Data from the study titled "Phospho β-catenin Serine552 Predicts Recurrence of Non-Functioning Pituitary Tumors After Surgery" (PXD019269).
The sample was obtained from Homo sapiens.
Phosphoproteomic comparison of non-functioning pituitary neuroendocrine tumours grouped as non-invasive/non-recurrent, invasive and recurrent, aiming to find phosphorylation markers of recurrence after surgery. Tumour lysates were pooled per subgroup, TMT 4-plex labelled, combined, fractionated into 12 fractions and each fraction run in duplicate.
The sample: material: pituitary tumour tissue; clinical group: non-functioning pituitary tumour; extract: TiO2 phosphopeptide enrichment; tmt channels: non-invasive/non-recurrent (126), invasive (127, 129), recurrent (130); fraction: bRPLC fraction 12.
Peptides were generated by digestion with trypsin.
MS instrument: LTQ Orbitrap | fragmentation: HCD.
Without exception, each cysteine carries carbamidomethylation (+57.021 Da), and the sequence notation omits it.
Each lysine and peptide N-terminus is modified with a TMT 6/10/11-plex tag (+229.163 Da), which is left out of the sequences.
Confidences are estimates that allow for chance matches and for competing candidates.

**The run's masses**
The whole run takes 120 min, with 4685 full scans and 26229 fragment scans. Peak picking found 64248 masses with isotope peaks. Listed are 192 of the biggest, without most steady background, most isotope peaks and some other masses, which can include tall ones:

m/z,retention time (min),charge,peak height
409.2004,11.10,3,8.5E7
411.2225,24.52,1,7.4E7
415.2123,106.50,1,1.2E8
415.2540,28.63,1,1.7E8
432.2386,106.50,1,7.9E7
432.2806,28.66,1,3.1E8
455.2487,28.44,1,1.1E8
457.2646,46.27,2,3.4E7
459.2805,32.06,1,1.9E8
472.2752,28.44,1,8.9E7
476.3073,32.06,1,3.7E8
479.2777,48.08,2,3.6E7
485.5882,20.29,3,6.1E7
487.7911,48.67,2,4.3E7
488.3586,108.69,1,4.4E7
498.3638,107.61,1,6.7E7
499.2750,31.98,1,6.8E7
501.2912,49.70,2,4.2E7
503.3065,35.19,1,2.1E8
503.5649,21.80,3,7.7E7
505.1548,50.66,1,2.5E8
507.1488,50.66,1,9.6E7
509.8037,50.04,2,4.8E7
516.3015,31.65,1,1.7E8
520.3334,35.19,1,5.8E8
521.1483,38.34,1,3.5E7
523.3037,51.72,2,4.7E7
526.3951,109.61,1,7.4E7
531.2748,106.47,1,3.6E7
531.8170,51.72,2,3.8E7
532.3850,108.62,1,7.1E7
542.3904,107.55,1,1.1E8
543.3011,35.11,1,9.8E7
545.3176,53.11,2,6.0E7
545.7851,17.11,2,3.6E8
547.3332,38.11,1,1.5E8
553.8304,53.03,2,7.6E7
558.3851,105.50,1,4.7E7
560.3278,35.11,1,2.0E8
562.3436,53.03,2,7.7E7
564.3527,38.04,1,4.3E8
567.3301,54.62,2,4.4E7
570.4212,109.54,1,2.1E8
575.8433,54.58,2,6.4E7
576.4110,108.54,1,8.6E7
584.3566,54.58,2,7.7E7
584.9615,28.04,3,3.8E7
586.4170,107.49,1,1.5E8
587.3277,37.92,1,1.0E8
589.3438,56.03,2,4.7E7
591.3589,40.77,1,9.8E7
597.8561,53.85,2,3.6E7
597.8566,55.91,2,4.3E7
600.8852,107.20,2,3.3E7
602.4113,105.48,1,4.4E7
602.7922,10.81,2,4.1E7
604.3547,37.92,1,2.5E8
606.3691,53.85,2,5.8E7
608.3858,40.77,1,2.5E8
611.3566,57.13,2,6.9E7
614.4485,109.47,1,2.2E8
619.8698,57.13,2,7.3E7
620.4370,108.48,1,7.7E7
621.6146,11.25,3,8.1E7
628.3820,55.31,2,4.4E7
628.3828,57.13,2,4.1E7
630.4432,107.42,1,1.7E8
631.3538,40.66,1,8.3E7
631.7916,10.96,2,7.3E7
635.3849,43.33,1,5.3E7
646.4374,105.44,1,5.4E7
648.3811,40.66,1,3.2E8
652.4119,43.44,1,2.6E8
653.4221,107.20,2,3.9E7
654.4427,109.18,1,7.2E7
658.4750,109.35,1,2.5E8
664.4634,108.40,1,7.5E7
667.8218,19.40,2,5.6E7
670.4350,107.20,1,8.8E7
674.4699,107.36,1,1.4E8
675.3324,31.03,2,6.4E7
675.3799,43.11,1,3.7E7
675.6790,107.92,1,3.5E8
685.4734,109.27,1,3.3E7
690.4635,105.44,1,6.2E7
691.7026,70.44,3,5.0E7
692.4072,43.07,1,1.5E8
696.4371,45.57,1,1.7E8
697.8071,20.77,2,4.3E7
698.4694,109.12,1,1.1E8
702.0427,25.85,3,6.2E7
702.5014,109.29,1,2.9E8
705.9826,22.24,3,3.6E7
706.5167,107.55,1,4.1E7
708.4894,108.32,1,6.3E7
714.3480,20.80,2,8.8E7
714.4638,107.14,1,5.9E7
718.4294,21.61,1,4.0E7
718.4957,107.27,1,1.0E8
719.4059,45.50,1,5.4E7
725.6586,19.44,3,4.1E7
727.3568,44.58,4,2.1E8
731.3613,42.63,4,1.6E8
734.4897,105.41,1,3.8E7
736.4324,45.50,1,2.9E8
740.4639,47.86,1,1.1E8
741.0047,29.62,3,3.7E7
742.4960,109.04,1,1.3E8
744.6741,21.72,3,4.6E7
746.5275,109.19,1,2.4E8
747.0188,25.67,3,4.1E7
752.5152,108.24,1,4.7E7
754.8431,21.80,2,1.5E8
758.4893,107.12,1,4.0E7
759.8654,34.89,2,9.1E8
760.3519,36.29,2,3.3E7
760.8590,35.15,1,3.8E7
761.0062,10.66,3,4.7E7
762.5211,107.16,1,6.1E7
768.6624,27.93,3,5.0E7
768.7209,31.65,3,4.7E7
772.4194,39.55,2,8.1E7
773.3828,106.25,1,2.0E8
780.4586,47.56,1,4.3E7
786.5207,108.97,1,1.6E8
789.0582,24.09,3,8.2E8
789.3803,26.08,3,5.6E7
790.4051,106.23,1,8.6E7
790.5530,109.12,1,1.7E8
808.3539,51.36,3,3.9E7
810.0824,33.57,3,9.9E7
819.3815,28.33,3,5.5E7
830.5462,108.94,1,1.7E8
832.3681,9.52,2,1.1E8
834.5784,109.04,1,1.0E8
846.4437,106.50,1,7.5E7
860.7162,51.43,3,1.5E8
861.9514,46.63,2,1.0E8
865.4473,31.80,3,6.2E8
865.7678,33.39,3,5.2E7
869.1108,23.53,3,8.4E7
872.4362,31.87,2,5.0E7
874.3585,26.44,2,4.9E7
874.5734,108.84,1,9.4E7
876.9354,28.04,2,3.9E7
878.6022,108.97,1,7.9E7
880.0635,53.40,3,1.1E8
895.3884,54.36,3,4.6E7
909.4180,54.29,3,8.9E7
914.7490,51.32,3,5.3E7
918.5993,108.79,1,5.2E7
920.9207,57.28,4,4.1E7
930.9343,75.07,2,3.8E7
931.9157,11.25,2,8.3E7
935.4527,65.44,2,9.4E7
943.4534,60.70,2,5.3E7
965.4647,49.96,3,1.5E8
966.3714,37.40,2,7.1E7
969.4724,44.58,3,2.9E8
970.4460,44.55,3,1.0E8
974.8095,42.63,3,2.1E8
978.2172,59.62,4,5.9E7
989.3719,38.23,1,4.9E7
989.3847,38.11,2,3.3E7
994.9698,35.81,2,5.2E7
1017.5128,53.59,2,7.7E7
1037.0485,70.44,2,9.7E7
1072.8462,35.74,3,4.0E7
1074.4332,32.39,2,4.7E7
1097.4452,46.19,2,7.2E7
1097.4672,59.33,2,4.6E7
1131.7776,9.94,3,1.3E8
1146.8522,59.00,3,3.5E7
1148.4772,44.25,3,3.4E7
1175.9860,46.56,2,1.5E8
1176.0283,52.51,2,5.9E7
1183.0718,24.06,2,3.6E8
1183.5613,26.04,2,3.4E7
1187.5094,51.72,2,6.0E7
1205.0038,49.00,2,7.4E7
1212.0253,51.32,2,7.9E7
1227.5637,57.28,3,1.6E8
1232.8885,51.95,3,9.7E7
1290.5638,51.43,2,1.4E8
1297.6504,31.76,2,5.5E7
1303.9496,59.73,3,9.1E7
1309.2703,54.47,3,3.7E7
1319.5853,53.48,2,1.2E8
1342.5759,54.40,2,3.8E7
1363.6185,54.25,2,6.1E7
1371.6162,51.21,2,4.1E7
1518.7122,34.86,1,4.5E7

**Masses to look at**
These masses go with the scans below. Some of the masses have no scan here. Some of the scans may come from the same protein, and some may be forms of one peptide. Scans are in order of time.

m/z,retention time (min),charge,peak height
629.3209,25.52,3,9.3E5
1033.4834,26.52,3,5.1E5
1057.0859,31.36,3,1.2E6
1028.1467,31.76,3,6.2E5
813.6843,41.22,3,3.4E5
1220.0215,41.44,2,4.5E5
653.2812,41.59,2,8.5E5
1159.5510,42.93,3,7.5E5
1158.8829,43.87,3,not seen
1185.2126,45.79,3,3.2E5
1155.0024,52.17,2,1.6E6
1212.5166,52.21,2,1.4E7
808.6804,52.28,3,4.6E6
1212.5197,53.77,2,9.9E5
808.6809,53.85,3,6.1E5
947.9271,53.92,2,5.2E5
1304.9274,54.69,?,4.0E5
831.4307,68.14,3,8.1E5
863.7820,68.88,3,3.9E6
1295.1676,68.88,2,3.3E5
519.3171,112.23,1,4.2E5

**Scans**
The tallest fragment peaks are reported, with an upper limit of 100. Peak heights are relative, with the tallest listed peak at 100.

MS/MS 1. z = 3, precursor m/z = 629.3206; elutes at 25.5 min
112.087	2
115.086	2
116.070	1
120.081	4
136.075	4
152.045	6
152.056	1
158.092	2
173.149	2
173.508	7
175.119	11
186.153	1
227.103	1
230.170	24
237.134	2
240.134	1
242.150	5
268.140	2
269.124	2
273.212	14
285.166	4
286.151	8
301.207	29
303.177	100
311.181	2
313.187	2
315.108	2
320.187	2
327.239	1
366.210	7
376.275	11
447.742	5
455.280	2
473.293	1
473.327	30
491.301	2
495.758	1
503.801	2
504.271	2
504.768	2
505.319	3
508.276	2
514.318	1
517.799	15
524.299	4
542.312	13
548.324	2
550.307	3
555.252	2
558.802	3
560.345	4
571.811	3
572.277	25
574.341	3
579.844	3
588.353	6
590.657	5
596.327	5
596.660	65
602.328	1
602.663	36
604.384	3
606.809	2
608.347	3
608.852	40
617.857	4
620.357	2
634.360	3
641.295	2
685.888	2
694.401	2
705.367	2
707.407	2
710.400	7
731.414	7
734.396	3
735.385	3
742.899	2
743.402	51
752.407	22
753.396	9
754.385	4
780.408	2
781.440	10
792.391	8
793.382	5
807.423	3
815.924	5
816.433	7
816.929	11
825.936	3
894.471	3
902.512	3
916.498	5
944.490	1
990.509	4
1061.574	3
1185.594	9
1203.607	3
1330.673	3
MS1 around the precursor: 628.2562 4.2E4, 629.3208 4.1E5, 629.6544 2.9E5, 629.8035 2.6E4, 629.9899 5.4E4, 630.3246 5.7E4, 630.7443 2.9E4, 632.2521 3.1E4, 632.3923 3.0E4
Best match: APGSPAAPRIS(ph)PGDQR
Estimated confidence: very high
Protein: Neural proliferation differentiation and control protein 1 (NPDC1, Q9NQX5)
Ion assignments: 112.09 -> imm R-NH3; 158.09 -> y1-NH3; 175.12 -> y1; 230.17 -> intact tag; 240.13 -> internal PAA; 273.21 -> a1; 285.17 -> y2-H2O; 286.15 -> y2-NH3; 301.21 -> b1; 303.18 -> y2; 455.28 -> b3; 504.27 -> y9-H3PO4²⁺; 504.77 -> y9-H3PO4²⁺ 13C; 514.32 -> a4; 517.80 -> b9²⁺; 524.30 -> b4-H2O; 542.31 -> b4; 555.25 -> y5-NH3; 572.28 -> y5; 574.34 -> b10²⁺; 596.66 -> precursor-H3PO4³⁺; 608.85 -> b11-H3PO4²⁺; 641.30 -> y6-H3PO4; 685.89 -> b13-H3PO4²⁺; 710.40 -> b6; 743.40 -> b14-H3PO4²⁺; 754.39 -> y7-H3PO4; 781.44 -> b7; 792.39 -> b14²⁺; 793.38 -> y15²⁺

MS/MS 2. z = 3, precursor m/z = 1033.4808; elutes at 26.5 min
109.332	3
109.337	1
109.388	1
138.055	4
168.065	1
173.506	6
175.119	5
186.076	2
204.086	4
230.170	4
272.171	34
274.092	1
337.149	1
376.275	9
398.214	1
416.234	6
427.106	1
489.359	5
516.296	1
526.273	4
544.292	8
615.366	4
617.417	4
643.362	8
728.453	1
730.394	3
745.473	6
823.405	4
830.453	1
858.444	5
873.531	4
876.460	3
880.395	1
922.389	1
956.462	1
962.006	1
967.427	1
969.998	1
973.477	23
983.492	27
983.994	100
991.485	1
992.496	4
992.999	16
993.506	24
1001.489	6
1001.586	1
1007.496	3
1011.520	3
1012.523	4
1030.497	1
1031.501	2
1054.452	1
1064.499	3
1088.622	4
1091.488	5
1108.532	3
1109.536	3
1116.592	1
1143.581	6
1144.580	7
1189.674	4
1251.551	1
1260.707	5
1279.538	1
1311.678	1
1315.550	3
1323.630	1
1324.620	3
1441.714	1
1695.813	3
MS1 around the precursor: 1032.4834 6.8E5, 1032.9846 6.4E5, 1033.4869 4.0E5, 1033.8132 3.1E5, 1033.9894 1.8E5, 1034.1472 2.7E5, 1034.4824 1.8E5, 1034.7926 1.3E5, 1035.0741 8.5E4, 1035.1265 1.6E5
Best match: M(ox)AEESSSSSSSSS(ph)PTAATSQQQQLK
Estimated confidence: moderate
Other candidates: M(ox)AEESSSSSSSS(ph)SPTAATSQQQQLK [very low]
The site of the modification is ambiguous.
Protein: Cullin-4B (CUL4B, Q13620), if the peptide is right
Ion assignments for the first candidate: 230.17 -> intact tag; 376.28 -> y1; 489.36 -> y2; 617.42 -> y3; 728.45 -> y4-NH3; 745.47 -> y4; 873.53 -> y5; 880.40 -> b6; 967.43 -> b7; 1001.59 -> y6; 1054.45 -> b8; 1088.62 -> y7; 1189.67 -> y8; 1251.55 -> b11-CH4SO; 1260.71 -> y9; 1315.55 -> b11

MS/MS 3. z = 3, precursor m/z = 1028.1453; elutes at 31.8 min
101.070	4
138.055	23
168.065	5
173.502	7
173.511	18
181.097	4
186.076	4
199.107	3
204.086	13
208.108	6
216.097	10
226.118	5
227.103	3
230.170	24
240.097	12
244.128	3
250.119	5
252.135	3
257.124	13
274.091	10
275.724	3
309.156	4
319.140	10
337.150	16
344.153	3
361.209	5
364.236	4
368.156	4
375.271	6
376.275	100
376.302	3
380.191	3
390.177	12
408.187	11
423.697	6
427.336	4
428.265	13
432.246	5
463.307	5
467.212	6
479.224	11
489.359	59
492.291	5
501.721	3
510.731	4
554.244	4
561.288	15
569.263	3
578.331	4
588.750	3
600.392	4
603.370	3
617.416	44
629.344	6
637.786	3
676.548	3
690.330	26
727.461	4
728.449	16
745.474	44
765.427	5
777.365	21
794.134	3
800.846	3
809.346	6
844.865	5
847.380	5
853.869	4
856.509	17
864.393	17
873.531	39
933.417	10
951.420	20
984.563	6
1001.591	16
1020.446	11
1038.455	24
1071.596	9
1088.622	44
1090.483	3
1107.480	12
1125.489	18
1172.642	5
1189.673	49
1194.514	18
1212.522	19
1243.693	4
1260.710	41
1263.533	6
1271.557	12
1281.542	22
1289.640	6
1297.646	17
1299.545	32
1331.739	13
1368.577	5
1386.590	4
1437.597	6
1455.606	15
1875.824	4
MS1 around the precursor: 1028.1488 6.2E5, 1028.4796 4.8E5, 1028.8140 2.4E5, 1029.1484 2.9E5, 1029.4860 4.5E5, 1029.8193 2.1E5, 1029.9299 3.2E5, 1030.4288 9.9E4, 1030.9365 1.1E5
Best match: MAEESSSSSSSSS(ph)PTAATSQQQQLK
Estimated confidence: high
Protein: Cullin-4B (CUL4B, Q13620)
Ion assignments: 101.07 -> imm Q; 181.10 -> internal PT-H2O; 199.11 -> internal PT; 216.10 -> internal SQ; 226.12 -> internal TAA-H2O; 230.17 -> intact tag; 244.13 -> internal TAA; 257.12 -> internal QQ; 344.15 -> internal SQQ; 361.21 -> b1; 376.28 -> y1; 432.25 -> b2; 489.36 -> y2; 561.29 -> b3; 600.39 -> y3-NH3; 617.42 -> y3; 690.33 -> b4; 727.46 -> y4-H2O; 728.45 -> y4-NH3; 745.47 -> y4; 765.43 -> y12²⁺; 777.37 -> b5; 856.51 -> y5-NH3; 864.39 -> b6; 873.53 -> y5; 933.42 -> b7-H2O; 951.42 -> b7; 984.56 -> y6-NH3; 1001.59 -> y6; 1020.45 -> b8-H2O; 1038.46 -> b8; 1071.60 -> y7-NH3; 1088.62 -> y7; 1107.48 -> b9-H2O; 1125.49 -> b9; 1172.64 -> y8-NH3; 1189.67 -> y8; 1194.51 -> b10-H2O; 1212.52 -> b10; 1260.71 -> y9; 1271.56 -> a11; 1281.54 -> b11-H2O; 1299.55 -> b11; 1331.74 -> y10; 1368.58 -> b12-H2O; 1386.59 -> b12; 1455.61 -> b13-H3PO4

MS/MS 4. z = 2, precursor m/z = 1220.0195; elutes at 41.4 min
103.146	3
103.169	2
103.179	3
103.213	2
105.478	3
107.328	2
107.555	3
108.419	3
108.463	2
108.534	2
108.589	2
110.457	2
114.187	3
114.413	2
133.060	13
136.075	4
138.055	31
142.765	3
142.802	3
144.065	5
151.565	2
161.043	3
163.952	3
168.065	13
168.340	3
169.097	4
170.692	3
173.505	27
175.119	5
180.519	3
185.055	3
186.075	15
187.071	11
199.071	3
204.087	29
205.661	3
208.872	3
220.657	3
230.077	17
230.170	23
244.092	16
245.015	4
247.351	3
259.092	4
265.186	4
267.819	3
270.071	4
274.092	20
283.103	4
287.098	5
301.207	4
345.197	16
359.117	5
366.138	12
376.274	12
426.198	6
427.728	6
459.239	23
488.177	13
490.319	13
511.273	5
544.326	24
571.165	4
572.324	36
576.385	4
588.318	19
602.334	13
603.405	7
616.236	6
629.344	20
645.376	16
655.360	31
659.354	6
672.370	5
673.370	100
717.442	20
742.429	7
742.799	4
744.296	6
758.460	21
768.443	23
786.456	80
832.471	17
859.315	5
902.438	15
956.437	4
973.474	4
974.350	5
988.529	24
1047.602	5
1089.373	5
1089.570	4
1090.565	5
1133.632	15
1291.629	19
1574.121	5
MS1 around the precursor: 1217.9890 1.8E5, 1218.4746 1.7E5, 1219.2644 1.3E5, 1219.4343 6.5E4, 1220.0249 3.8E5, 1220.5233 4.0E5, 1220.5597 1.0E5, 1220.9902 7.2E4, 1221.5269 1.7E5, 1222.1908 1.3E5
Best match: DNLTLW(ox)TSDQQDDDGGEGNN
Estimated confidence: low
Protein: 14-3-3 protein gamma (YWHAG, P61981), if the peptide is right
Ion assignments: 133.06 -> y1; 187.07 -> internal GE; 230.08 -> y2-NH3; 230.17 -> intact tag; 244.09 -> internal DQ; 287.10 -> y3-NH3; 345.20 -> b1; 359.12 -> internal QDD; 459.24 -> b2; 544.33 -> a3; 572.32 -> b3; 645.38 -> a4; 655.36 -> b4-H2O; 673.37 -> b4; 758.46 -> a5; 768.44 -> b5-H2O; 786.46 -> b5; 988.53 -> b6; 1089.57 -> b7; 1090.57 -> b7 13C; 1291.63 -> b9

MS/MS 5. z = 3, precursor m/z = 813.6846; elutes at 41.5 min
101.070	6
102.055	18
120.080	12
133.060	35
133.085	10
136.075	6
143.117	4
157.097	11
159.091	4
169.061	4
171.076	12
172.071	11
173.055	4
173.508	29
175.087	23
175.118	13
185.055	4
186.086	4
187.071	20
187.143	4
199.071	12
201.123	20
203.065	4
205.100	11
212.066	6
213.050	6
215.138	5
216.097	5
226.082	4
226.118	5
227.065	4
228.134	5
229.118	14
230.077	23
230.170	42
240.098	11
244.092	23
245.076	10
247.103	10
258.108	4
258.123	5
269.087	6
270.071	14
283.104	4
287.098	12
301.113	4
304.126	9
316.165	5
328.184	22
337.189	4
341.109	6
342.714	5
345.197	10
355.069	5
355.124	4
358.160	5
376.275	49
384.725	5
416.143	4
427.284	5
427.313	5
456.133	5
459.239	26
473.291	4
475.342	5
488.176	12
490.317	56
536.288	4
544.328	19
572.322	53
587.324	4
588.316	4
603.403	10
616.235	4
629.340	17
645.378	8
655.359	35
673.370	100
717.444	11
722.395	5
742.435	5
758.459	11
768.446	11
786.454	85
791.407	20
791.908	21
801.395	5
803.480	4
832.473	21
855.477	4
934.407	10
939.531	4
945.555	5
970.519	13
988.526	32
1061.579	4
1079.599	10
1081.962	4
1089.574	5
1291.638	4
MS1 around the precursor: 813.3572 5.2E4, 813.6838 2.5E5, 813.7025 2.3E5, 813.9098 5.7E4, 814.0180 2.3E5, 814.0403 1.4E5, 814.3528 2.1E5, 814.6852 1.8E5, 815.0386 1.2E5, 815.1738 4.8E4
Best match: DNLTLW(ox)TSDQQDDDGGEGNN
Estimated confidence: high
Protein: 14-3-3 protein gamma (YWHAG, P61981)
Ion assignments: 101.07 -> imm Q; 102.06 -> imm E; 133.06 -> y1; 159.09 -> imm W; 226.08 -> internal GGE-H2O; 230.08 -> y2-NH3; 230.17 -> intact tag; 244.09 -> internal GGE; 247.10 -> y2; 283.10 -> internal EGN-H2O; 287.10 -> y3-NH3; 301.11 -> internal EGN; 304.13 -> y3; 345.20 -> b1; 416.14 -> y4-NH3; 459.24 -> b2; 544.33 -> a3; 572.32 -> b3; 645.38 -> a4; 655.36 -> b4-H2O; 673.37 -> b4; 758.46 -> a5; 768.45 -> b5-H2O; 786.45 -> b5; 970.52 -> b6-H2O; 988.53 -> b6; 1061.58 -> a7; 1089.57 -> b7; 1291.64 -> b9

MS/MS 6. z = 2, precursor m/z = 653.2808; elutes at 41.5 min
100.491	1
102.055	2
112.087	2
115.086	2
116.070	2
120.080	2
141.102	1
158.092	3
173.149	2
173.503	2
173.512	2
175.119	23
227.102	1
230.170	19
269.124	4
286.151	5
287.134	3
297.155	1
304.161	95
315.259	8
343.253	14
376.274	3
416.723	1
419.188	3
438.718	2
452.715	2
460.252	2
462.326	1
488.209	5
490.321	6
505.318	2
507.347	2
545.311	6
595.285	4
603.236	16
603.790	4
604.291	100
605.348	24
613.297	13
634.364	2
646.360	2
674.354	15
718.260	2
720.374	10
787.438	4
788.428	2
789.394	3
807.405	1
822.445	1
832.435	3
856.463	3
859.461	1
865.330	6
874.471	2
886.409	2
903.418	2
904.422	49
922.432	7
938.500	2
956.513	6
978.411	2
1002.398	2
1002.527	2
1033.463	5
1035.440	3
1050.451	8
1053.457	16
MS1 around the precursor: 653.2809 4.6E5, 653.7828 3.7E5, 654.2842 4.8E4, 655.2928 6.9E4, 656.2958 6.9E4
Best match: LFDDS(ph)DER
Estimated confidence: very high
Protein: 17S U2 SnRNP complex component HTATSF1 (HTATSF1, O43719)
Ion assignments: 102.06 -> imm E; 112.09 -> imm R-NH3; 120.08 -> imm F; 158.09 -> y1-NH3; 175.12 -> y1; 230.17 -> intact tag; 286.15 -> y2-H2O; 287.13 -> y2-NH3; 304.16 -> y2; 315.26 -> a1; 343.25 -> b1; 419.19 -> y3; 462.33 -> a2; 488.21 -> y4-H3PO4; 490.32 -> b2; 603.24 -> y5-H3PO4; 604.29 -> precursor-H3PO4²⁺; 605.35 -> b3; 718.26 -> y6-H3PO4; 720.37 -> b4; 789.39 -> b5-H3PO4; 865.33 -> y7-H3PO4; 904.42 -> b6-H3PO4; 1002.40 -> b6; 1033.46 -> b7-H3PO4

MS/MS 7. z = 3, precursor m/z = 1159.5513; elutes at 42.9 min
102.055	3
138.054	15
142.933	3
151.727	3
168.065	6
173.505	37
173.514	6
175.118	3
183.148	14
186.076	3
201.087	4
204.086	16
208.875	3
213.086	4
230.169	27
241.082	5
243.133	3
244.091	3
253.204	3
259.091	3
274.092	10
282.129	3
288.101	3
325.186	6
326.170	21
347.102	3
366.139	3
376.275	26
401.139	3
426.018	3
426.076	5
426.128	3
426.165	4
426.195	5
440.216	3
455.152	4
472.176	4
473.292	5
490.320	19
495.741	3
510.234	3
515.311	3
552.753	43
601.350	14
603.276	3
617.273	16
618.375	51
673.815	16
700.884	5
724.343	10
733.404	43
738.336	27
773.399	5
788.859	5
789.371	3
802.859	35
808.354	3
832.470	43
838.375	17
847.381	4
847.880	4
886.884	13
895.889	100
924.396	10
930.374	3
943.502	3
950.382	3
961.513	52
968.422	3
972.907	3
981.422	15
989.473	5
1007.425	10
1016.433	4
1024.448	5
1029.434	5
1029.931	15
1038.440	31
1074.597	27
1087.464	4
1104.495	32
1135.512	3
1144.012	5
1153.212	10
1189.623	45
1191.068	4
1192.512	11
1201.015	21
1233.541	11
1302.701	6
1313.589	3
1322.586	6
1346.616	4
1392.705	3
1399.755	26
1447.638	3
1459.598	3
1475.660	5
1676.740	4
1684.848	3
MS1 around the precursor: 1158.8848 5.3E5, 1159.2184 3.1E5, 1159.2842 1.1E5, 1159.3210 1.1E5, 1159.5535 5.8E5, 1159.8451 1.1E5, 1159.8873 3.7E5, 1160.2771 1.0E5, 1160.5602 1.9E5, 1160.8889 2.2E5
Best match: EREESEDELEEAN(deam)GNNPIDIEVDQNK selected as M+2
Estimated confidence: high
Protein: REST corepressor 1 (RCOR1, Q9UKL0)
Ion assignments: 102.06 -> imm E; 201.09 -> internal EA; 230.17 -> intact tag; 241.08 -> internal EE-H2O; 243.13 -> internal EL; 244.09 -> internal DQ; 259.09 -> internal EE; 325.19 -> internal NPI; 326.17 -> internal PID; 376.28 -> y1; 401.14 -> internal N(deam)GNN; 440.22 -> internal NPID; 473.29 -> y2-NH3; 490.32 -> y2; 515.31 -> b2; 552.75 -> b7²⁺; 601.35 -> y3-NH3; 617.27 -> b8²⁺; 618.38 -> y3; 673.82 -> b9²⁺; 733.40 -> y4; 738.34 -> b10²⁺; 773.40 -> b4; 802.86 -> b11²⁺; 832.47 -> y5; 838.38 -> b12²⁺; 886.88 -> b13-H2O²⁺; 895.89 -> b13²⁺; 924.40 -> b14²⁺; 943.50 -> y6-H2O; 961.51 -> y6; 972.91 -> b15-NH3²⁺; 981.42 -> b15²⁺; 989.47 -> b6; 1029.43 -> b16-H2O²⁺; 1029.93 -> b16-NH3²⁺; 1038.44 -> b16²⁺; 1074.60 -> y7; 1087.46 -> b7-NH3; 1104.50 -> b7; 1153.21 -> precursor-NH3³⁺; 1189.62 -> y8; 1192.51 -> b19-NH3²⁺; 1201.02 -> b19²⁺; 1233.54 -> b8; 1302.70 -> y9; 1346.62 -> b9; 1399.76 -> y10; 1475.66 -> b10; 1684.85 -> y13

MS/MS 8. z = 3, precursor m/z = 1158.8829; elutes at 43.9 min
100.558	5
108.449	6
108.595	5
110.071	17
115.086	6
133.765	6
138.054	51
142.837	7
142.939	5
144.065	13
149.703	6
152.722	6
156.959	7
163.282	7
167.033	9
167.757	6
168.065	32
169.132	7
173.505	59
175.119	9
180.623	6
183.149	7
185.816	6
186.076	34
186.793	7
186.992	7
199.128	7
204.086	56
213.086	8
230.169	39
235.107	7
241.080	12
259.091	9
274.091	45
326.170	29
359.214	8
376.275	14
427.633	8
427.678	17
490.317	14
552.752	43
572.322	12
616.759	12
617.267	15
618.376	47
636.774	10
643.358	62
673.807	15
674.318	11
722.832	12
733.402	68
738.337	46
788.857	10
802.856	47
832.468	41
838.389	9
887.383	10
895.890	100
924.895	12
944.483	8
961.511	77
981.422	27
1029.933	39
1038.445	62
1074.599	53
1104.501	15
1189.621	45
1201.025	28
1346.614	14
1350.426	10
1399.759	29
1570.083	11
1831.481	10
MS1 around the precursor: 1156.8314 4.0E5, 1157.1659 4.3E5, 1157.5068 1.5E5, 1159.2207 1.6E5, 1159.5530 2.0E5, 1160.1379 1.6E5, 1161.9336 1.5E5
Best match: EREESEDELEEAN(deam)GNNPIDIEVDQNK
Estimated confidence: very high
Protein: REST corepressor 1 (RCOR1, Q9UKL0)
Ion assignments: 230.17 -> intact tag; 241.08 -> internal EE-H2O; 259.09 -> internal EE; 326.17 -> internal PID; 359.21 -> b1; 376.28 -> y1; 490.32 -> y2; 552.75 -> b7²⁺; 617.27 -> b8²⁺; 618.38 -> y3; 673.81 -> b9²⁺; 733.40 -> y4; 738.34 -> b10²⁺; 802.86 -> b11²⁺; 832.47 -> y5; 887.38 -> b13-NH3²⁺; 895.89 -> b13²⁺; 944.48 -> y6-NH3; 961.51 -> y6; 981.42 -> b15²⁺; 1029.93 -> b16-NH3²⁺; 1038.45 -> b16²⁺; 1074.60 -> y7; 1104.50 -> b7; 1189.62 -> y8; 1201.03 -> b19²⁺; 1346.61 -> b9; 1399.76 -> y10

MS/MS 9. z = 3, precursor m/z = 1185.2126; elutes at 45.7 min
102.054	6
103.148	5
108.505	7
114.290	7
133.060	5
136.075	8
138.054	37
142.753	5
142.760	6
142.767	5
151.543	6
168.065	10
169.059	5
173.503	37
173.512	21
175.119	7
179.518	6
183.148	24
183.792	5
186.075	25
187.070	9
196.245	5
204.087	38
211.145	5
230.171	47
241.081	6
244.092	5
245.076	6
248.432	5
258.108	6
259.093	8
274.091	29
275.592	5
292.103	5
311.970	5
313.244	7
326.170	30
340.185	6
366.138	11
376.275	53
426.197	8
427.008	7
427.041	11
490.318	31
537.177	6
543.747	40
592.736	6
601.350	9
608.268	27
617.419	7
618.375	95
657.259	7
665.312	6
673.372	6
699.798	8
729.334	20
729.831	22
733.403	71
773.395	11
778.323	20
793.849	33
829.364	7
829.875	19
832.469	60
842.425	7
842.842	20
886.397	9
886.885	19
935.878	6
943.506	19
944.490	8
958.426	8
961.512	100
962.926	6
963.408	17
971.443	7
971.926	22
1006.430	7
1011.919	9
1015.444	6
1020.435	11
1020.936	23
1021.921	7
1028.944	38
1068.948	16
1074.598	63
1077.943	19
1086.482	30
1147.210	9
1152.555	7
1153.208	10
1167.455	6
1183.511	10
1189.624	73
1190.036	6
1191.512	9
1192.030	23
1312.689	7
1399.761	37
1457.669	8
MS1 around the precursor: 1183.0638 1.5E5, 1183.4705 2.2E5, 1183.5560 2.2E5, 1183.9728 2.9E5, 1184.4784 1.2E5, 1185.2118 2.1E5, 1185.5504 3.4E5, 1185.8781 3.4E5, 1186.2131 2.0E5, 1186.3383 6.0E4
Relative to scan 8, this peptide measures about 78.99 Da heavier. The peaks in common include that scan's y2, y3, y4, y5, y6, y7, y8 and y10. Shifted by that mass, divided by the ion's charge: scan 8's b16²⁺ to 1077.94.
Best match: EREES(ph)EDELEEANGNNPIDIEVDQNK
Estimated confidence: very high
Protein: REST corepressor 1 (RCOR1, Q9UKL0)
Ion assignments: 102.05 -> imm E; 183.15 -> internal PI-CO; 211.15 -> internal PI; 230.17 -> intact tag; 241.08 -> internal EE-H2O; 244.09 -> internal DQ; 245.08 -> internal ED; 259.09 -> internal EE; 326.17 -> internal PID; 376.28 -> y1; 490.32 -> y2; 543.75 -> b7-H3PO4²⁺; 592.74 -> b7²⁺; 601.35 -> y3-NH3; 608.27 -> b8-H3PO4²⁺; 618.38 -> y3; 657.26 -> b8²⁺; 729.33 -> b10-H3PO4²⁺; 729.83 -> b10-H3PO4²⁺ 13C; 733.40 -> y4; 773.40 -> b4; 778.32 -> b10²⁺; 793.85 -> b11-H3PO4²⁺; 829.36 -> b12-H3PO4²⁺; 832.47 -> y5; 842.43 -> b5-H3PO4; 842.84 -> b11²⁺; 886.40 -> b13-H3PO4²⁺; 943.51 -> y6-H2O; 944.49 -> y6-NH3; 961.51 -> y6; 971.93 -> b15-H3PO4²⁺; 1028.94 -> b16-H3PO4²⁺; 1074.60 -> y7; 1077.94 -> b16²⁺; 1086.48 -> b7-H3PO4; 1152.56 -> precursor-H3PO4³⁺; 1189.62 -> y8; 1399.76 -> y10; 1457.67 -> b10-H3PO4

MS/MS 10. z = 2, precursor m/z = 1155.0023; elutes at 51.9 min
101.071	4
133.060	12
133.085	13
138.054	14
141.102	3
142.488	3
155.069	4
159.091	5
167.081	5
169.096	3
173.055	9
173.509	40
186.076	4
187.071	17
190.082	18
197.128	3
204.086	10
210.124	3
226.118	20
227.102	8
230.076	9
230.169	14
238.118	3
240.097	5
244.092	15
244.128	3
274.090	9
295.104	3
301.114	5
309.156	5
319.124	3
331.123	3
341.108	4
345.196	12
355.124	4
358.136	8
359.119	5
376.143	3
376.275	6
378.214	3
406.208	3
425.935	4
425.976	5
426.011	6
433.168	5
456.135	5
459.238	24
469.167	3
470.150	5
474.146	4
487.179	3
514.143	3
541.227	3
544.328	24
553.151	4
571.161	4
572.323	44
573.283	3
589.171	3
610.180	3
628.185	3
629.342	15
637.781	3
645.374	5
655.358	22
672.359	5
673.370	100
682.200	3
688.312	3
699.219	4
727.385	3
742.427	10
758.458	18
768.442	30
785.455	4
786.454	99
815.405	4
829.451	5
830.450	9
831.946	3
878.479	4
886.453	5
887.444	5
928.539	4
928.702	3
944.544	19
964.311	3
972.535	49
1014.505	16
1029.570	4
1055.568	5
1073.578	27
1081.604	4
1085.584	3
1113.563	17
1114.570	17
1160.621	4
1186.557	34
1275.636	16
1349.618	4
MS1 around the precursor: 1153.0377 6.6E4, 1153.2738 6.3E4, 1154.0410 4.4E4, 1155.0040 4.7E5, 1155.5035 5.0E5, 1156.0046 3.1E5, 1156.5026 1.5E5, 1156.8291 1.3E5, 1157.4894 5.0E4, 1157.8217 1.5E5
Against scan 5, the neutral mass is about 130.04 Da lighter. Shared peaks include that scan's b1, b2, b3, b4, b5 and y1.
Best match: DNLTLWTSDQQDDDGGEGN
Estimated confidence: very high
Protein: 14-3-3 protein gamma (YWHAG, P61981)
Ion assignments: 101.07 -> imm Q; 133.06 -> y1; 159.09 -> imm W; 173.06 -> y2-NH3; 187.07 -> internal GE; 190.08 -> y2; 230.08 -> internal DGG; 230.17 -> intact tag; 244.09 -> internal DQ; 301.11 -> y3-H2O; 319.12 -> y3; 331.12 -> internal SDQ; 345.20 -> b1; 358.14 -> y4-H2O; 359.12 -> y4-NH3; 376.14 -> y4; 433.17 -> y5; 459.24 -> b2; 474.15 -> internal QDDD; 487.18 -> internal DQQD; 544.33 -> a3; 572.32 -> b3; 645.37 -> a4; 655.36 -> b4-H2O; 673.37 -> b4; 758.46 -> a5; 768.44 -> b5-H2O; 786.45 -> b5; 944.54 -> a6; 972.54 -> b6; 1055.57 -> b7-H2O; 1073.58 -> b7; 1160.62 -> b8; 1275.64 -> b9

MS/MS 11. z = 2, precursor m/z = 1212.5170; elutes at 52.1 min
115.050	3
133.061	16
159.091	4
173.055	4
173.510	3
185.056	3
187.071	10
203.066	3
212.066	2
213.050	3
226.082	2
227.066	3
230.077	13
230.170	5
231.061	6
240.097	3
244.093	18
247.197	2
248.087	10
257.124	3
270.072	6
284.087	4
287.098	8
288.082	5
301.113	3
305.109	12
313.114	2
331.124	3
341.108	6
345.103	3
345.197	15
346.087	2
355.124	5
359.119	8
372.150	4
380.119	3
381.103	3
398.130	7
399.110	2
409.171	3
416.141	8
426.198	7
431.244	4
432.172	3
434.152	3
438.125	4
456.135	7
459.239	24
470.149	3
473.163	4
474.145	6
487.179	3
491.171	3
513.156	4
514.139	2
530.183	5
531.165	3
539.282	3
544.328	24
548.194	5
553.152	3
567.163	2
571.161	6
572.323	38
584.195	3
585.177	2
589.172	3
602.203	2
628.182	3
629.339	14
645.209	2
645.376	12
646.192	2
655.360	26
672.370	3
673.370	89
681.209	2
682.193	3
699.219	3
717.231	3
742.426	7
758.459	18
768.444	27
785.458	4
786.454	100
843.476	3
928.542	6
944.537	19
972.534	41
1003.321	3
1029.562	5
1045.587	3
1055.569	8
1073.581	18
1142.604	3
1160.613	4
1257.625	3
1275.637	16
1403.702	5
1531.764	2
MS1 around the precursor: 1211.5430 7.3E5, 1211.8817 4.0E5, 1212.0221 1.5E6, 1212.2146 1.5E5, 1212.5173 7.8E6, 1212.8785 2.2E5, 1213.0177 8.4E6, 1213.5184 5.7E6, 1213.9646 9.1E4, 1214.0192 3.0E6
Compared with scan 5, this peptide measures about 15.01 Da lighter. The peaks in common include scan 5's b1, b2, b3, b4, b5 and y1.
Best match: DNLTLWTSDQQDDDGGEGN(deam)N
Estimated confidence: high
Protein: 14-3-3 protein gamma (YWHAG, P61981)
Ion assignments: 115.05 -> y1-H2O; 133.06 -> y1; 159.09 -> imm W; 173.06 -> internal DG; 185.06 -> internal SD-H2O; 187.07 -> internal GE; 203.07 -> internal SD; 230.08 -> y2-H2O; 230.17 -> intact tag; 231.06 -> y2-NH3; 244.09 -> internal DQ; 248.09 -> y2; 257.12 -> internal QQ; 287.10 -> y3-H2O; 288.08 -> y3-NH3; 301.11 -> internal GGEG; 305.11 -> y3; 313.11 -> internal SDQ-H2O; 331.12 -> internal SDQ; 345.10 -> internal DDGG; 345.20 -> b1; 346.09 -> internal DDD; 359.12 -> internal QDD; 372.15 -> internal DQQ; 416.14 -> y4-H2O; 431.24 -> a2; 432.17 -> internal TSDQ; 434.15 -> y4; 459.24 -> b2; 473.16 -> y5-H2O; 474.15 -> y5-NH3; 487.18 -> internal DQQD; 491.17 -> y5; 530.18 -> y6-H2O; 531.17 -> y6-NH3; 544.33 -> a3; 548.19 -> y6; 572.32 -> b3; 645.21 -> y7-H2O; 645.38 -> a4; 646.19 -> y7-NH3; 655.36 -> b4-H2O; 673.37 -> b4; 758.46 -> a5; 768.44 -> b5-H2O; 786.45 -> b5; 944.54 -> a6; 972.53 -> b6; 1003.32 -> y10-H2O; 1045.59 -> a7; 1055.57 -> b7-H2O; 1073.58 -> b7; 1142.60 -> b8-H2O; 1160.61 -> b8; 1257.63 -> b9-H2O; 1275.64 -> b9; 1403.70 -> b10; 1531.76 -> b11

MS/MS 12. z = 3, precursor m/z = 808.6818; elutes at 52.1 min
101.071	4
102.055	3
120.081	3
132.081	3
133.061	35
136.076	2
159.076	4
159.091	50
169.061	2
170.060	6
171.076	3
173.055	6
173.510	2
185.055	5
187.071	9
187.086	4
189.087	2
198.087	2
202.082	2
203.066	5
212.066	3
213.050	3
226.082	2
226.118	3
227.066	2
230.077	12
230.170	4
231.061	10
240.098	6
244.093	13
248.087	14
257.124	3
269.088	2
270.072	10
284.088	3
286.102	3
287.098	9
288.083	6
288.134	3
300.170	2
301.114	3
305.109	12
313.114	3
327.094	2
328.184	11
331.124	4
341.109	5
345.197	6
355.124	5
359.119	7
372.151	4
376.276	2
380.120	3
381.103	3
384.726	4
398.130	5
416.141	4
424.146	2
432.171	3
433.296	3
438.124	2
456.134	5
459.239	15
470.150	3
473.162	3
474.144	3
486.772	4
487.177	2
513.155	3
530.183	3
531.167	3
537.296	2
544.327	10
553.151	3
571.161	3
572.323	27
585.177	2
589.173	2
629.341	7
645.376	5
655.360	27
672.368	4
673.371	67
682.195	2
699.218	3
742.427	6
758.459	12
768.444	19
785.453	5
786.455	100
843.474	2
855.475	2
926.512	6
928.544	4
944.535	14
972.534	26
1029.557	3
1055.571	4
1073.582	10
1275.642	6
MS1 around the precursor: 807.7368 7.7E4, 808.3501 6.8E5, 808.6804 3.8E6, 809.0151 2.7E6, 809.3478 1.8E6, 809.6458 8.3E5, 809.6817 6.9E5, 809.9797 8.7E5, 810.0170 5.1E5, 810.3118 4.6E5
Same neutral mass as scan 11, at another charge and at about the same time. The peaks in common include that scan's b4, b5, b6, b7, b9, y1, y2 and y3.
Best match: DNLTLWTSDQQDDDGGEGN(deam)N
Estimated confidence: high
Other candidates: DNLTLWTSDQQDDDGGEGNN(deam) [very low]
The site of the modification is ambiguous.
Protein: 14-3-3 protein gamma (YWHAG, P61981)
Ion assignments for the first candidate: 101.07 -> imm Q; 102.06 -> imm E; 133.06 -> y1; 159.08 -> internal GE-CO; 159.09 -> imm W; 169.06 -> internal GE-H2O; 171.08 -> internal TS-H2O; 173.06 -> internal DG; 185.06 -> internal SD-H2O; 187.07 -> internal GE; 189.09 -> internal TS; 203.07 -> internal SD; 230.08 -> y2-H2O; 230.17 -> intact tag; 231.06 -> y2-NH3; 244.09 -> internal DQ; 248.09 -> y2; 257.12 -> internal QQ; 287.10 -> y3-H2O; 288.08 -> y3-NH3; 288.13 -> internal WT; 300.17 -> internal LW; 301.11 -> internal GGEG; 305.11 -> y3; 313.11 -> internal SDQ-H2O; 331.12 -> internal SDQ; 345.20 -> b1; 359.12 -> internal QDD; 372.15 -> internal DQQ; 416.14 -> y4-H2O; 432.17 -> internal TSDQ; 459.24 -> b2; 473.16 -> y5-H2O; 474.14 -> y5-NH3; 487.18 -> internal DQQD; 530.18 -> y6-H2O; 531.17 -> y6-NH3; 544.33 -> a3; 572.32 -> b3; 645.38 -> a4; 655.36 -> b4-H2O; 673.37 -> b4; 758.46 -> a5; 768.44 -> b5-H2O; 786.46 -> b5; 944.54 -> a6; 972.53 -> b6; 1055.57 -> b7-H2O; 1073.58 -> b7; 1275.64 -> b9

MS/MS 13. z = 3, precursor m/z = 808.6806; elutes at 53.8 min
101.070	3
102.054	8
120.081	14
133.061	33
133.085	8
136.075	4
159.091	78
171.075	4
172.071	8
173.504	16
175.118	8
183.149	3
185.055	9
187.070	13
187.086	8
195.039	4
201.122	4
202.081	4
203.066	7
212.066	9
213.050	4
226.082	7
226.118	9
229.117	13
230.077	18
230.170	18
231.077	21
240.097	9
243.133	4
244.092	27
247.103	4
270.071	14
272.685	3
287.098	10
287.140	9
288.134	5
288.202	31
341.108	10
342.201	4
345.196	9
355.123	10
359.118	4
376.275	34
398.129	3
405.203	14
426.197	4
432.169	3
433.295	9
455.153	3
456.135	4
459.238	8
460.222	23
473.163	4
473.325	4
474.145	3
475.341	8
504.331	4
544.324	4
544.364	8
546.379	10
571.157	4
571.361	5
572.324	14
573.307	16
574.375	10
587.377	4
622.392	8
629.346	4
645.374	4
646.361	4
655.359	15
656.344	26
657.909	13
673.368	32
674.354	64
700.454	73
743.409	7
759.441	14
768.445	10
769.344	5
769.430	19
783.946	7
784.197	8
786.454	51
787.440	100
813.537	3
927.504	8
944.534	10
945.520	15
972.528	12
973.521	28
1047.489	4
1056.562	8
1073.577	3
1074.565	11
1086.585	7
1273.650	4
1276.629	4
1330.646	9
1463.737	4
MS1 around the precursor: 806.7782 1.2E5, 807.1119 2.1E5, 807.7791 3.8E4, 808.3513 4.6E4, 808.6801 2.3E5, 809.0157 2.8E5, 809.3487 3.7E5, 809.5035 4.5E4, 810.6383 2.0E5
Compared with scan 5, the neutral mass is about 15.01 Da lighter. The peaks in common include that scan's b1, y1 and y2. Shifted by that mass: scan 5's b6 to 973.52, b7 to 1074.57, b9 to 1276.63.
Best match: DN(deam)LTLWTSDQQDDDGGEGNN
Estimated confidence: high
Protein: 14-3-3 protein gamma (YWHAG, P61981)
Ion assignments: 101.07 -> imm Q; 102.05 -> imm E; 133.06 -> y1; 159.09 -> imm W; 226.08 -> internal GGE-H2O; 230.08 -> y2-NH3; 230.17 -> intact tag; 244.09 -> internal GGE; 247.10 -> y2; 287.10 -> y3-NH3; 345.20 -> b1; 359.12 -> internal QDD; 432.17 -> internal TSDQ; 460.22 -> b2; 473.16 -> y5-NH3; 474.15 -> internal QDDD; 573.31 -> b3; 646.36 -> a4; 656.34 -> b4-H2O; 674.35 -> b4; 759.44 -> a5; 769.43 -> b5-H2O; 787.44 -> b5; 945.52 -> a6; 973.52 -> b6; 1056.56 -> b7-H2O; 1074.57 -> b7; 1276.63 -> b9

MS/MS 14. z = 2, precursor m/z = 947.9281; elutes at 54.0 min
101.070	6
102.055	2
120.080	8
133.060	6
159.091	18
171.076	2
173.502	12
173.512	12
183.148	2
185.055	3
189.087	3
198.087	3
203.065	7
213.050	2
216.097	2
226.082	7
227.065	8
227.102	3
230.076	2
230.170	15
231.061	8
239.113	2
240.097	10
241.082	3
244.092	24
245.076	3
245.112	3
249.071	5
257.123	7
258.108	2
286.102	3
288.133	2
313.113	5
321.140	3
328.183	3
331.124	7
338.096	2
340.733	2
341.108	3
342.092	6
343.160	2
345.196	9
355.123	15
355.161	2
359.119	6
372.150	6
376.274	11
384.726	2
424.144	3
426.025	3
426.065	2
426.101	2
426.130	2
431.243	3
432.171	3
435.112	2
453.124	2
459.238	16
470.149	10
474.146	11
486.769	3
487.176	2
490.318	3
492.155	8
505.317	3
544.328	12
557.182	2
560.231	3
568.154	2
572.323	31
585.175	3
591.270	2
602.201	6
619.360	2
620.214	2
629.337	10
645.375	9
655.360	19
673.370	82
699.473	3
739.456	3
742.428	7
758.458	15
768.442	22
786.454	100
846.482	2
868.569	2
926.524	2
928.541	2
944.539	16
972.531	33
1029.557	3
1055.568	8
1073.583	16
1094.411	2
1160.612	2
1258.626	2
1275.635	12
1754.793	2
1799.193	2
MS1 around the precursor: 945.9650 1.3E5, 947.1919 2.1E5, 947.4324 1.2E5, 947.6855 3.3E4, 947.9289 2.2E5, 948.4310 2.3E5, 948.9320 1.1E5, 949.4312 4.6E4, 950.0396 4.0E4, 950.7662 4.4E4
Compared with scan 10, the neutral mass is about 414.15 Da lighter. Recurring here: scan 10's b2, b3, b4, b5, b6, b7, b8 and b9.
Best match: DNLTLWTSDQQDDD
Estimated confidence: very high
Protein: 14-3-3 protein gamma (YWHAG, P61981)
Ion assignments: 101.07 -> imm Q; 159.09 -> imm W; 171.08 -> internal TS-H2O; 185.06 -> internal SD-H2O; 189.09 -> internal TS; 203.07 -> internal SD; 216.10 -> internal DQ-CO; 230.17 -> intact tag; 231.06 -> y2-H2O; 244.09 -> internal DQ; 249.07 -> y2; 257.12 -> internal QQ; 288.13 -> internal WT; 313.11 -> internal SDQ-H2O; 331.12 -> internal SDQ; 345.20 -> b1; 359.12 -> internal QDD; 372.15 -> internal DQQ; 431.24 -> a2; 432.17 -> internal TSDQ; 459.24 -> b2; 474.15 -> y4-H2O; 487.18 -> internal DQQD; 492.16 -> y4; 544.33 -> a3; 572.32 -> b3; 602.20 -> y5-H2O; 620.21 -> y5; 645.38 -> a4; 655.36 -> b4-H2O; 673.37 -> b4; 758.46 -> a5; 768.44 -> b5-H2O; 786.45 -> b5; 944.54 -> a6; 972.53 -> b6; 1055.57 -> b7-H2O; 1073.58 -> b7; 1160.61 -> b8; 1275.64 -> b9

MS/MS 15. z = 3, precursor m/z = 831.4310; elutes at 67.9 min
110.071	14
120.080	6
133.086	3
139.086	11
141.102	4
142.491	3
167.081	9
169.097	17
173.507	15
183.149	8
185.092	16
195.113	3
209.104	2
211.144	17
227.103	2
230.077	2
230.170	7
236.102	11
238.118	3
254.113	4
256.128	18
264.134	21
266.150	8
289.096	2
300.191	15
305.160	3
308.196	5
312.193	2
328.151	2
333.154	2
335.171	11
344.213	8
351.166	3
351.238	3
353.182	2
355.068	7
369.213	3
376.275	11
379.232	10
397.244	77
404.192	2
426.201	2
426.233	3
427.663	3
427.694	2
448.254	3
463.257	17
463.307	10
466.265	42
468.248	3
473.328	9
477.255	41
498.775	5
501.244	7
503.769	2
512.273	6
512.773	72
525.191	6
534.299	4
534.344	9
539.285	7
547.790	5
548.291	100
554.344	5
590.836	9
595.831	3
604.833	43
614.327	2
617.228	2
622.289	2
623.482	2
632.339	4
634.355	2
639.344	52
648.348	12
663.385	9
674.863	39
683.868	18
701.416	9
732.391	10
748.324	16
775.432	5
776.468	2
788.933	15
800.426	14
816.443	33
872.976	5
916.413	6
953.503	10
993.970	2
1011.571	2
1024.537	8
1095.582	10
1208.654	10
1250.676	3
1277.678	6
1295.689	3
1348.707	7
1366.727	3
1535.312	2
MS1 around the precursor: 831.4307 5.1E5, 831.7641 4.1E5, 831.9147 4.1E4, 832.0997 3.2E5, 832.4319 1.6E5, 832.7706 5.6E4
Best match: NPLFDHAALSAPLPAPSS(ph)PPAL
Estimated confidence: high
Protein: Neural proliferation differentiation and control protein 1 (NPDC1, Q9NQX5)
Ion assignments: 110.07 -> imm H; 120.08 -> imm F; 141.10 -> internal AP-CO; 167.08 -> internal PS-H2O; 169.10 -> internal AP; 183.15 -> internal PL-CO; 185.09 -> internal PS; 195.11 -> internal PP; 209.10 -> internal HA; 211.14 -> internal PL; 230.17 -> intact tag; 238.12 -> internal SAP-H2O; 256.13 -> internal SAP; 266.15 -> internal PAP; 300.19 -> y3; 308.20 -> internal PLP; 344.21 -> b1; 353.18 -> internal PAPS; 369.21 -> internal LSAP; 379.23 -> y4-H2O; 397.24 -> y4; 466.27 -> y5-H3PO4; 468.25 -> b6-H2O²⁺; 477.26 -> b6²⁺; 503.77 -> b7-H2O²⁺; 512.77 -> b7²⁺; 539.29 -> b8-H2O²⁺; 548.29 -> b8²⁺; 554.34 -> b3; 595.83 -> b9-H2O²⁺; 604.83 -> b9²⁺; 617.23 -> internal PAPSS(ph)P; 639.34 -> b10-H2O²⁺; 648.35 -> b10²⁺; 674.86 -> b11-H2O²⁺; 683.87 -> b11²⁺; 701.42 -> b4; 732.39 -> b12²⁺; 748.32 -> y7; 788.93 -> b13²⁺; 816.44 -> b5; 872.98 -> b15²⁺; 916.41 -> y9; 953.50 -> b6; 1024.54 -> b7; 1095.58 -> b8; 1208.65 -> b9; 1277.68 -> b10-H2O; 1295.69 -> b10; 1348.71 -> b11-H2O; 1366.73 -> b11

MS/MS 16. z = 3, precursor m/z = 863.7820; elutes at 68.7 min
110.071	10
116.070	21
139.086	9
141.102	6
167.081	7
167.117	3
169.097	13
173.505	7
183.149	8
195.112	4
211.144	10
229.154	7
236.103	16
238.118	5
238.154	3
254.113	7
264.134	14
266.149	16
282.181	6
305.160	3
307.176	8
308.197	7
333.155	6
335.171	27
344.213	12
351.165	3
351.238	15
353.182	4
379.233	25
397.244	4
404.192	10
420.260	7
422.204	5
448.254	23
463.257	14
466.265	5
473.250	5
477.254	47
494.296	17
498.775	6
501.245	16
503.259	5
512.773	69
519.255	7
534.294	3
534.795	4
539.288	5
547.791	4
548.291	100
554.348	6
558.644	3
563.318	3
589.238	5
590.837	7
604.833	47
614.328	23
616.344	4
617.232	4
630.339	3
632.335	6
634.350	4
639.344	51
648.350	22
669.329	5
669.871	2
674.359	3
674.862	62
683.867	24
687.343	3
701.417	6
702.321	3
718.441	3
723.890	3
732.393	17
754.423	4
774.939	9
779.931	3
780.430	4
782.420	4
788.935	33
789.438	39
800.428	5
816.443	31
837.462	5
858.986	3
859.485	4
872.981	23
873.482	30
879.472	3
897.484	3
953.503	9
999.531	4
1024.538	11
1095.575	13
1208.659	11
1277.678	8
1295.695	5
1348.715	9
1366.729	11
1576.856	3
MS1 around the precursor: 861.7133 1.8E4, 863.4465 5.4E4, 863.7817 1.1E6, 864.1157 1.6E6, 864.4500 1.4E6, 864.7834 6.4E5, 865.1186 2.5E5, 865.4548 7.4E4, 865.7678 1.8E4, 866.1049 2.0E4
Against scan 15, this peptide measures about 97.05 Da heavier. Recurring here: scan 15's b9²⁺, b10, b10²⁺, b11, b11²⁺, b12²⁺, b13²⁺ and b15²⁺. Moved by the same mass: scan 15's y3 to 397.24 (y4 here), y4 to 494.30 (y5 here).
Best match: NPLFDHAALSAPLPAPSS(ph)PPALP
Estimated confidence: high
Other candidates: NPLFDHAALSAPLPAPS(ph)SPPALP [very low]
The site of the modification is ambiguous.
Protein: Neural proliferation differentiation and control protein 1 (NPDC1, Q9NQX5)
Ion assignments for the first candidate: 110.07 -> imm H; 116.07 -> y1; 141.10 -> internal AP-CO; 167.12 -> internal PP-CO; 169.10 -> internal AP; 195.11 -> internal PP; 211.14 -> y2-H2O; 229.15 -> y2; 266.15 -> internal PAP; 282.18 -> y3-H2O; 308.20 -> internal PLP; 344.21 -> b1; 353.18 -> internal PAPS; 379.23 -> y4-H2O; 397.24 -> y4; 477.25 -> b6²⁺; 494.30 -> y5; 512.77 -> b7²⁺; 539.29 -> b8-H2O²⁺; 548.29 -> b8²⁺; 554.35 -> b3; 563.32 -> y6-H3PO4; 604.83 -> b9²⁺; 617.23 -> internal PAPSS(ph)P; 639.34 -> b10-H2O²⁺; 648.35 -> b10²⁺; 674.86 -> b11-H2O²⁺; 683.87 -> b11²⁺; 701.42 -> b4; 732.39 -> b12²⁺; 779.93 -> b13-H2O²⁺; 780.43 -> b13-H2O²⁺ 13C; 788.94 -> b13²⁺; 789.44 -> b13²⁺ 13C; 816.44 -> b5; 837.46 -> b14²⁺; 872.98 -> b15²⁺; 873.48 -> b15²⁺ 13C; 953.50 -> b6; 999.53 -> b18-H3PO4²⁺; 1024.54 -> b7; 1095.58 -> b8; 1208.66 -> b9; 1277.68 -> b10-H2O; 1295.70 -> b10; 1348.72 -> b11-H2O; 1366.73 -> b11; 1576.86 -> b13

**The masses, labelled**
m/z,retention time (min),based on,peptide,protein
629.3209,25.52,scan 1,APGSPAAPRIS(ph)PGDQR,NPDC1
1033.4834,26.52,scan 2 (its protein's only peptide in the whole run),M(ox)AEESSSSSSSSS(ph)PTAATSQQQQLK (uncertain),"CUL4B, if the peptide is right (rests on one peptide)"
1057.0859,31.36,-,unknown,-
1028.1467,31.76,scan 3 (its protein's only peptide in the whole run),MAEESSSSSSSSS(ph)PTAATSQQQQLK,CUL4B (rests on one peptide)
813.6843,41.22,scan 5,DNLTLW(ox)TSDQQDDDGGEGNN,YWHAG
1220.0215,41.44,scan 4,DNLTLW(ox)TSDQQDDDGGEGNN (only a guess),"YWHAG, if the peptide is right"
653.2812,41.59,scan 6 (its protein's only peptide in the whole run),LFDDS(ph)DER,HTATSF1 (rests on one peptide)
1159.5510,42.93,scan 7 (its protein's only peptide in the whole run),EREESEDELEEAN(deam)GNNPIDIEVDQNK selected as M+2,RCOR1 (rests on one peptide)
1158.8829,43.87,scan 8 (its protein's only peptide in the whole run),EREESEDELEEAN(deam)GNNPIDIEVDQNK,RCOR1 (rests on one peptide)
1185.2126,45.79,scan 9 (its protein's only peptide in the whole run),EREES(ph)EDELEEANGNNPIDIEVDQNK,RCOR1 (rests on one peptide)
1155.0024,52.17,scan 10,DNLTLWTSDQQDDDGGEGN,YWHAG
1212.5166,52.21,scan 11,DNLTLWTSDQQDDDGGEGN(deam)N,YWHAG
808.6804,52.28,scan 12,DNLTLWTSDQQDDDGGEGN(deam)N (site uncertain),YWHAG
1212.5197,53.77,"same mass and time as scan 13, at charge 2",DN(deam)LTLWTSDQQDDDGGEGNN,YWHAG
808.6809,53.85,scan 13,DN(deam)LTLWTSDQQDDDGGEGNN,YWHAG
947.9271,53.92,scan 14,DNLTLWTSDQQDDD,YWHAG
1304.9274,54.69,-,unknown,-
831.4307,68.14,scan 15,NPLFDHAALSAPLPAPSS(ph)PPAL,NPDC1
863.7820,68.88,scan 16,NPLFDHAALSAPLPAPSS(ph)PPALP (site uncertain),NPDC1
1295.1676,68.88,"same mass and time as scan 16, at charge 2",NPLFDHAALSAPLPAPSS(ph)PPALP (site uncertain),NPDC1
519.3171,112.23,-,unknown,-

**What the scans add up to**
- Scans 1, 15 and 16: 3 peptides of Neural proliferation differentiation and control protein 1 (NPDC1, Q9NQX5). These scans cover residues 226-241 and 303-325 of its 325 residues.
- Scans 5, 10, 11, 12, 13 and 14: 3 peptides of 14-3-3 protein gamma (YWHAG, P61981). These scans cover residues 228-247 of its 247 residues. Scan 4 may belong here too.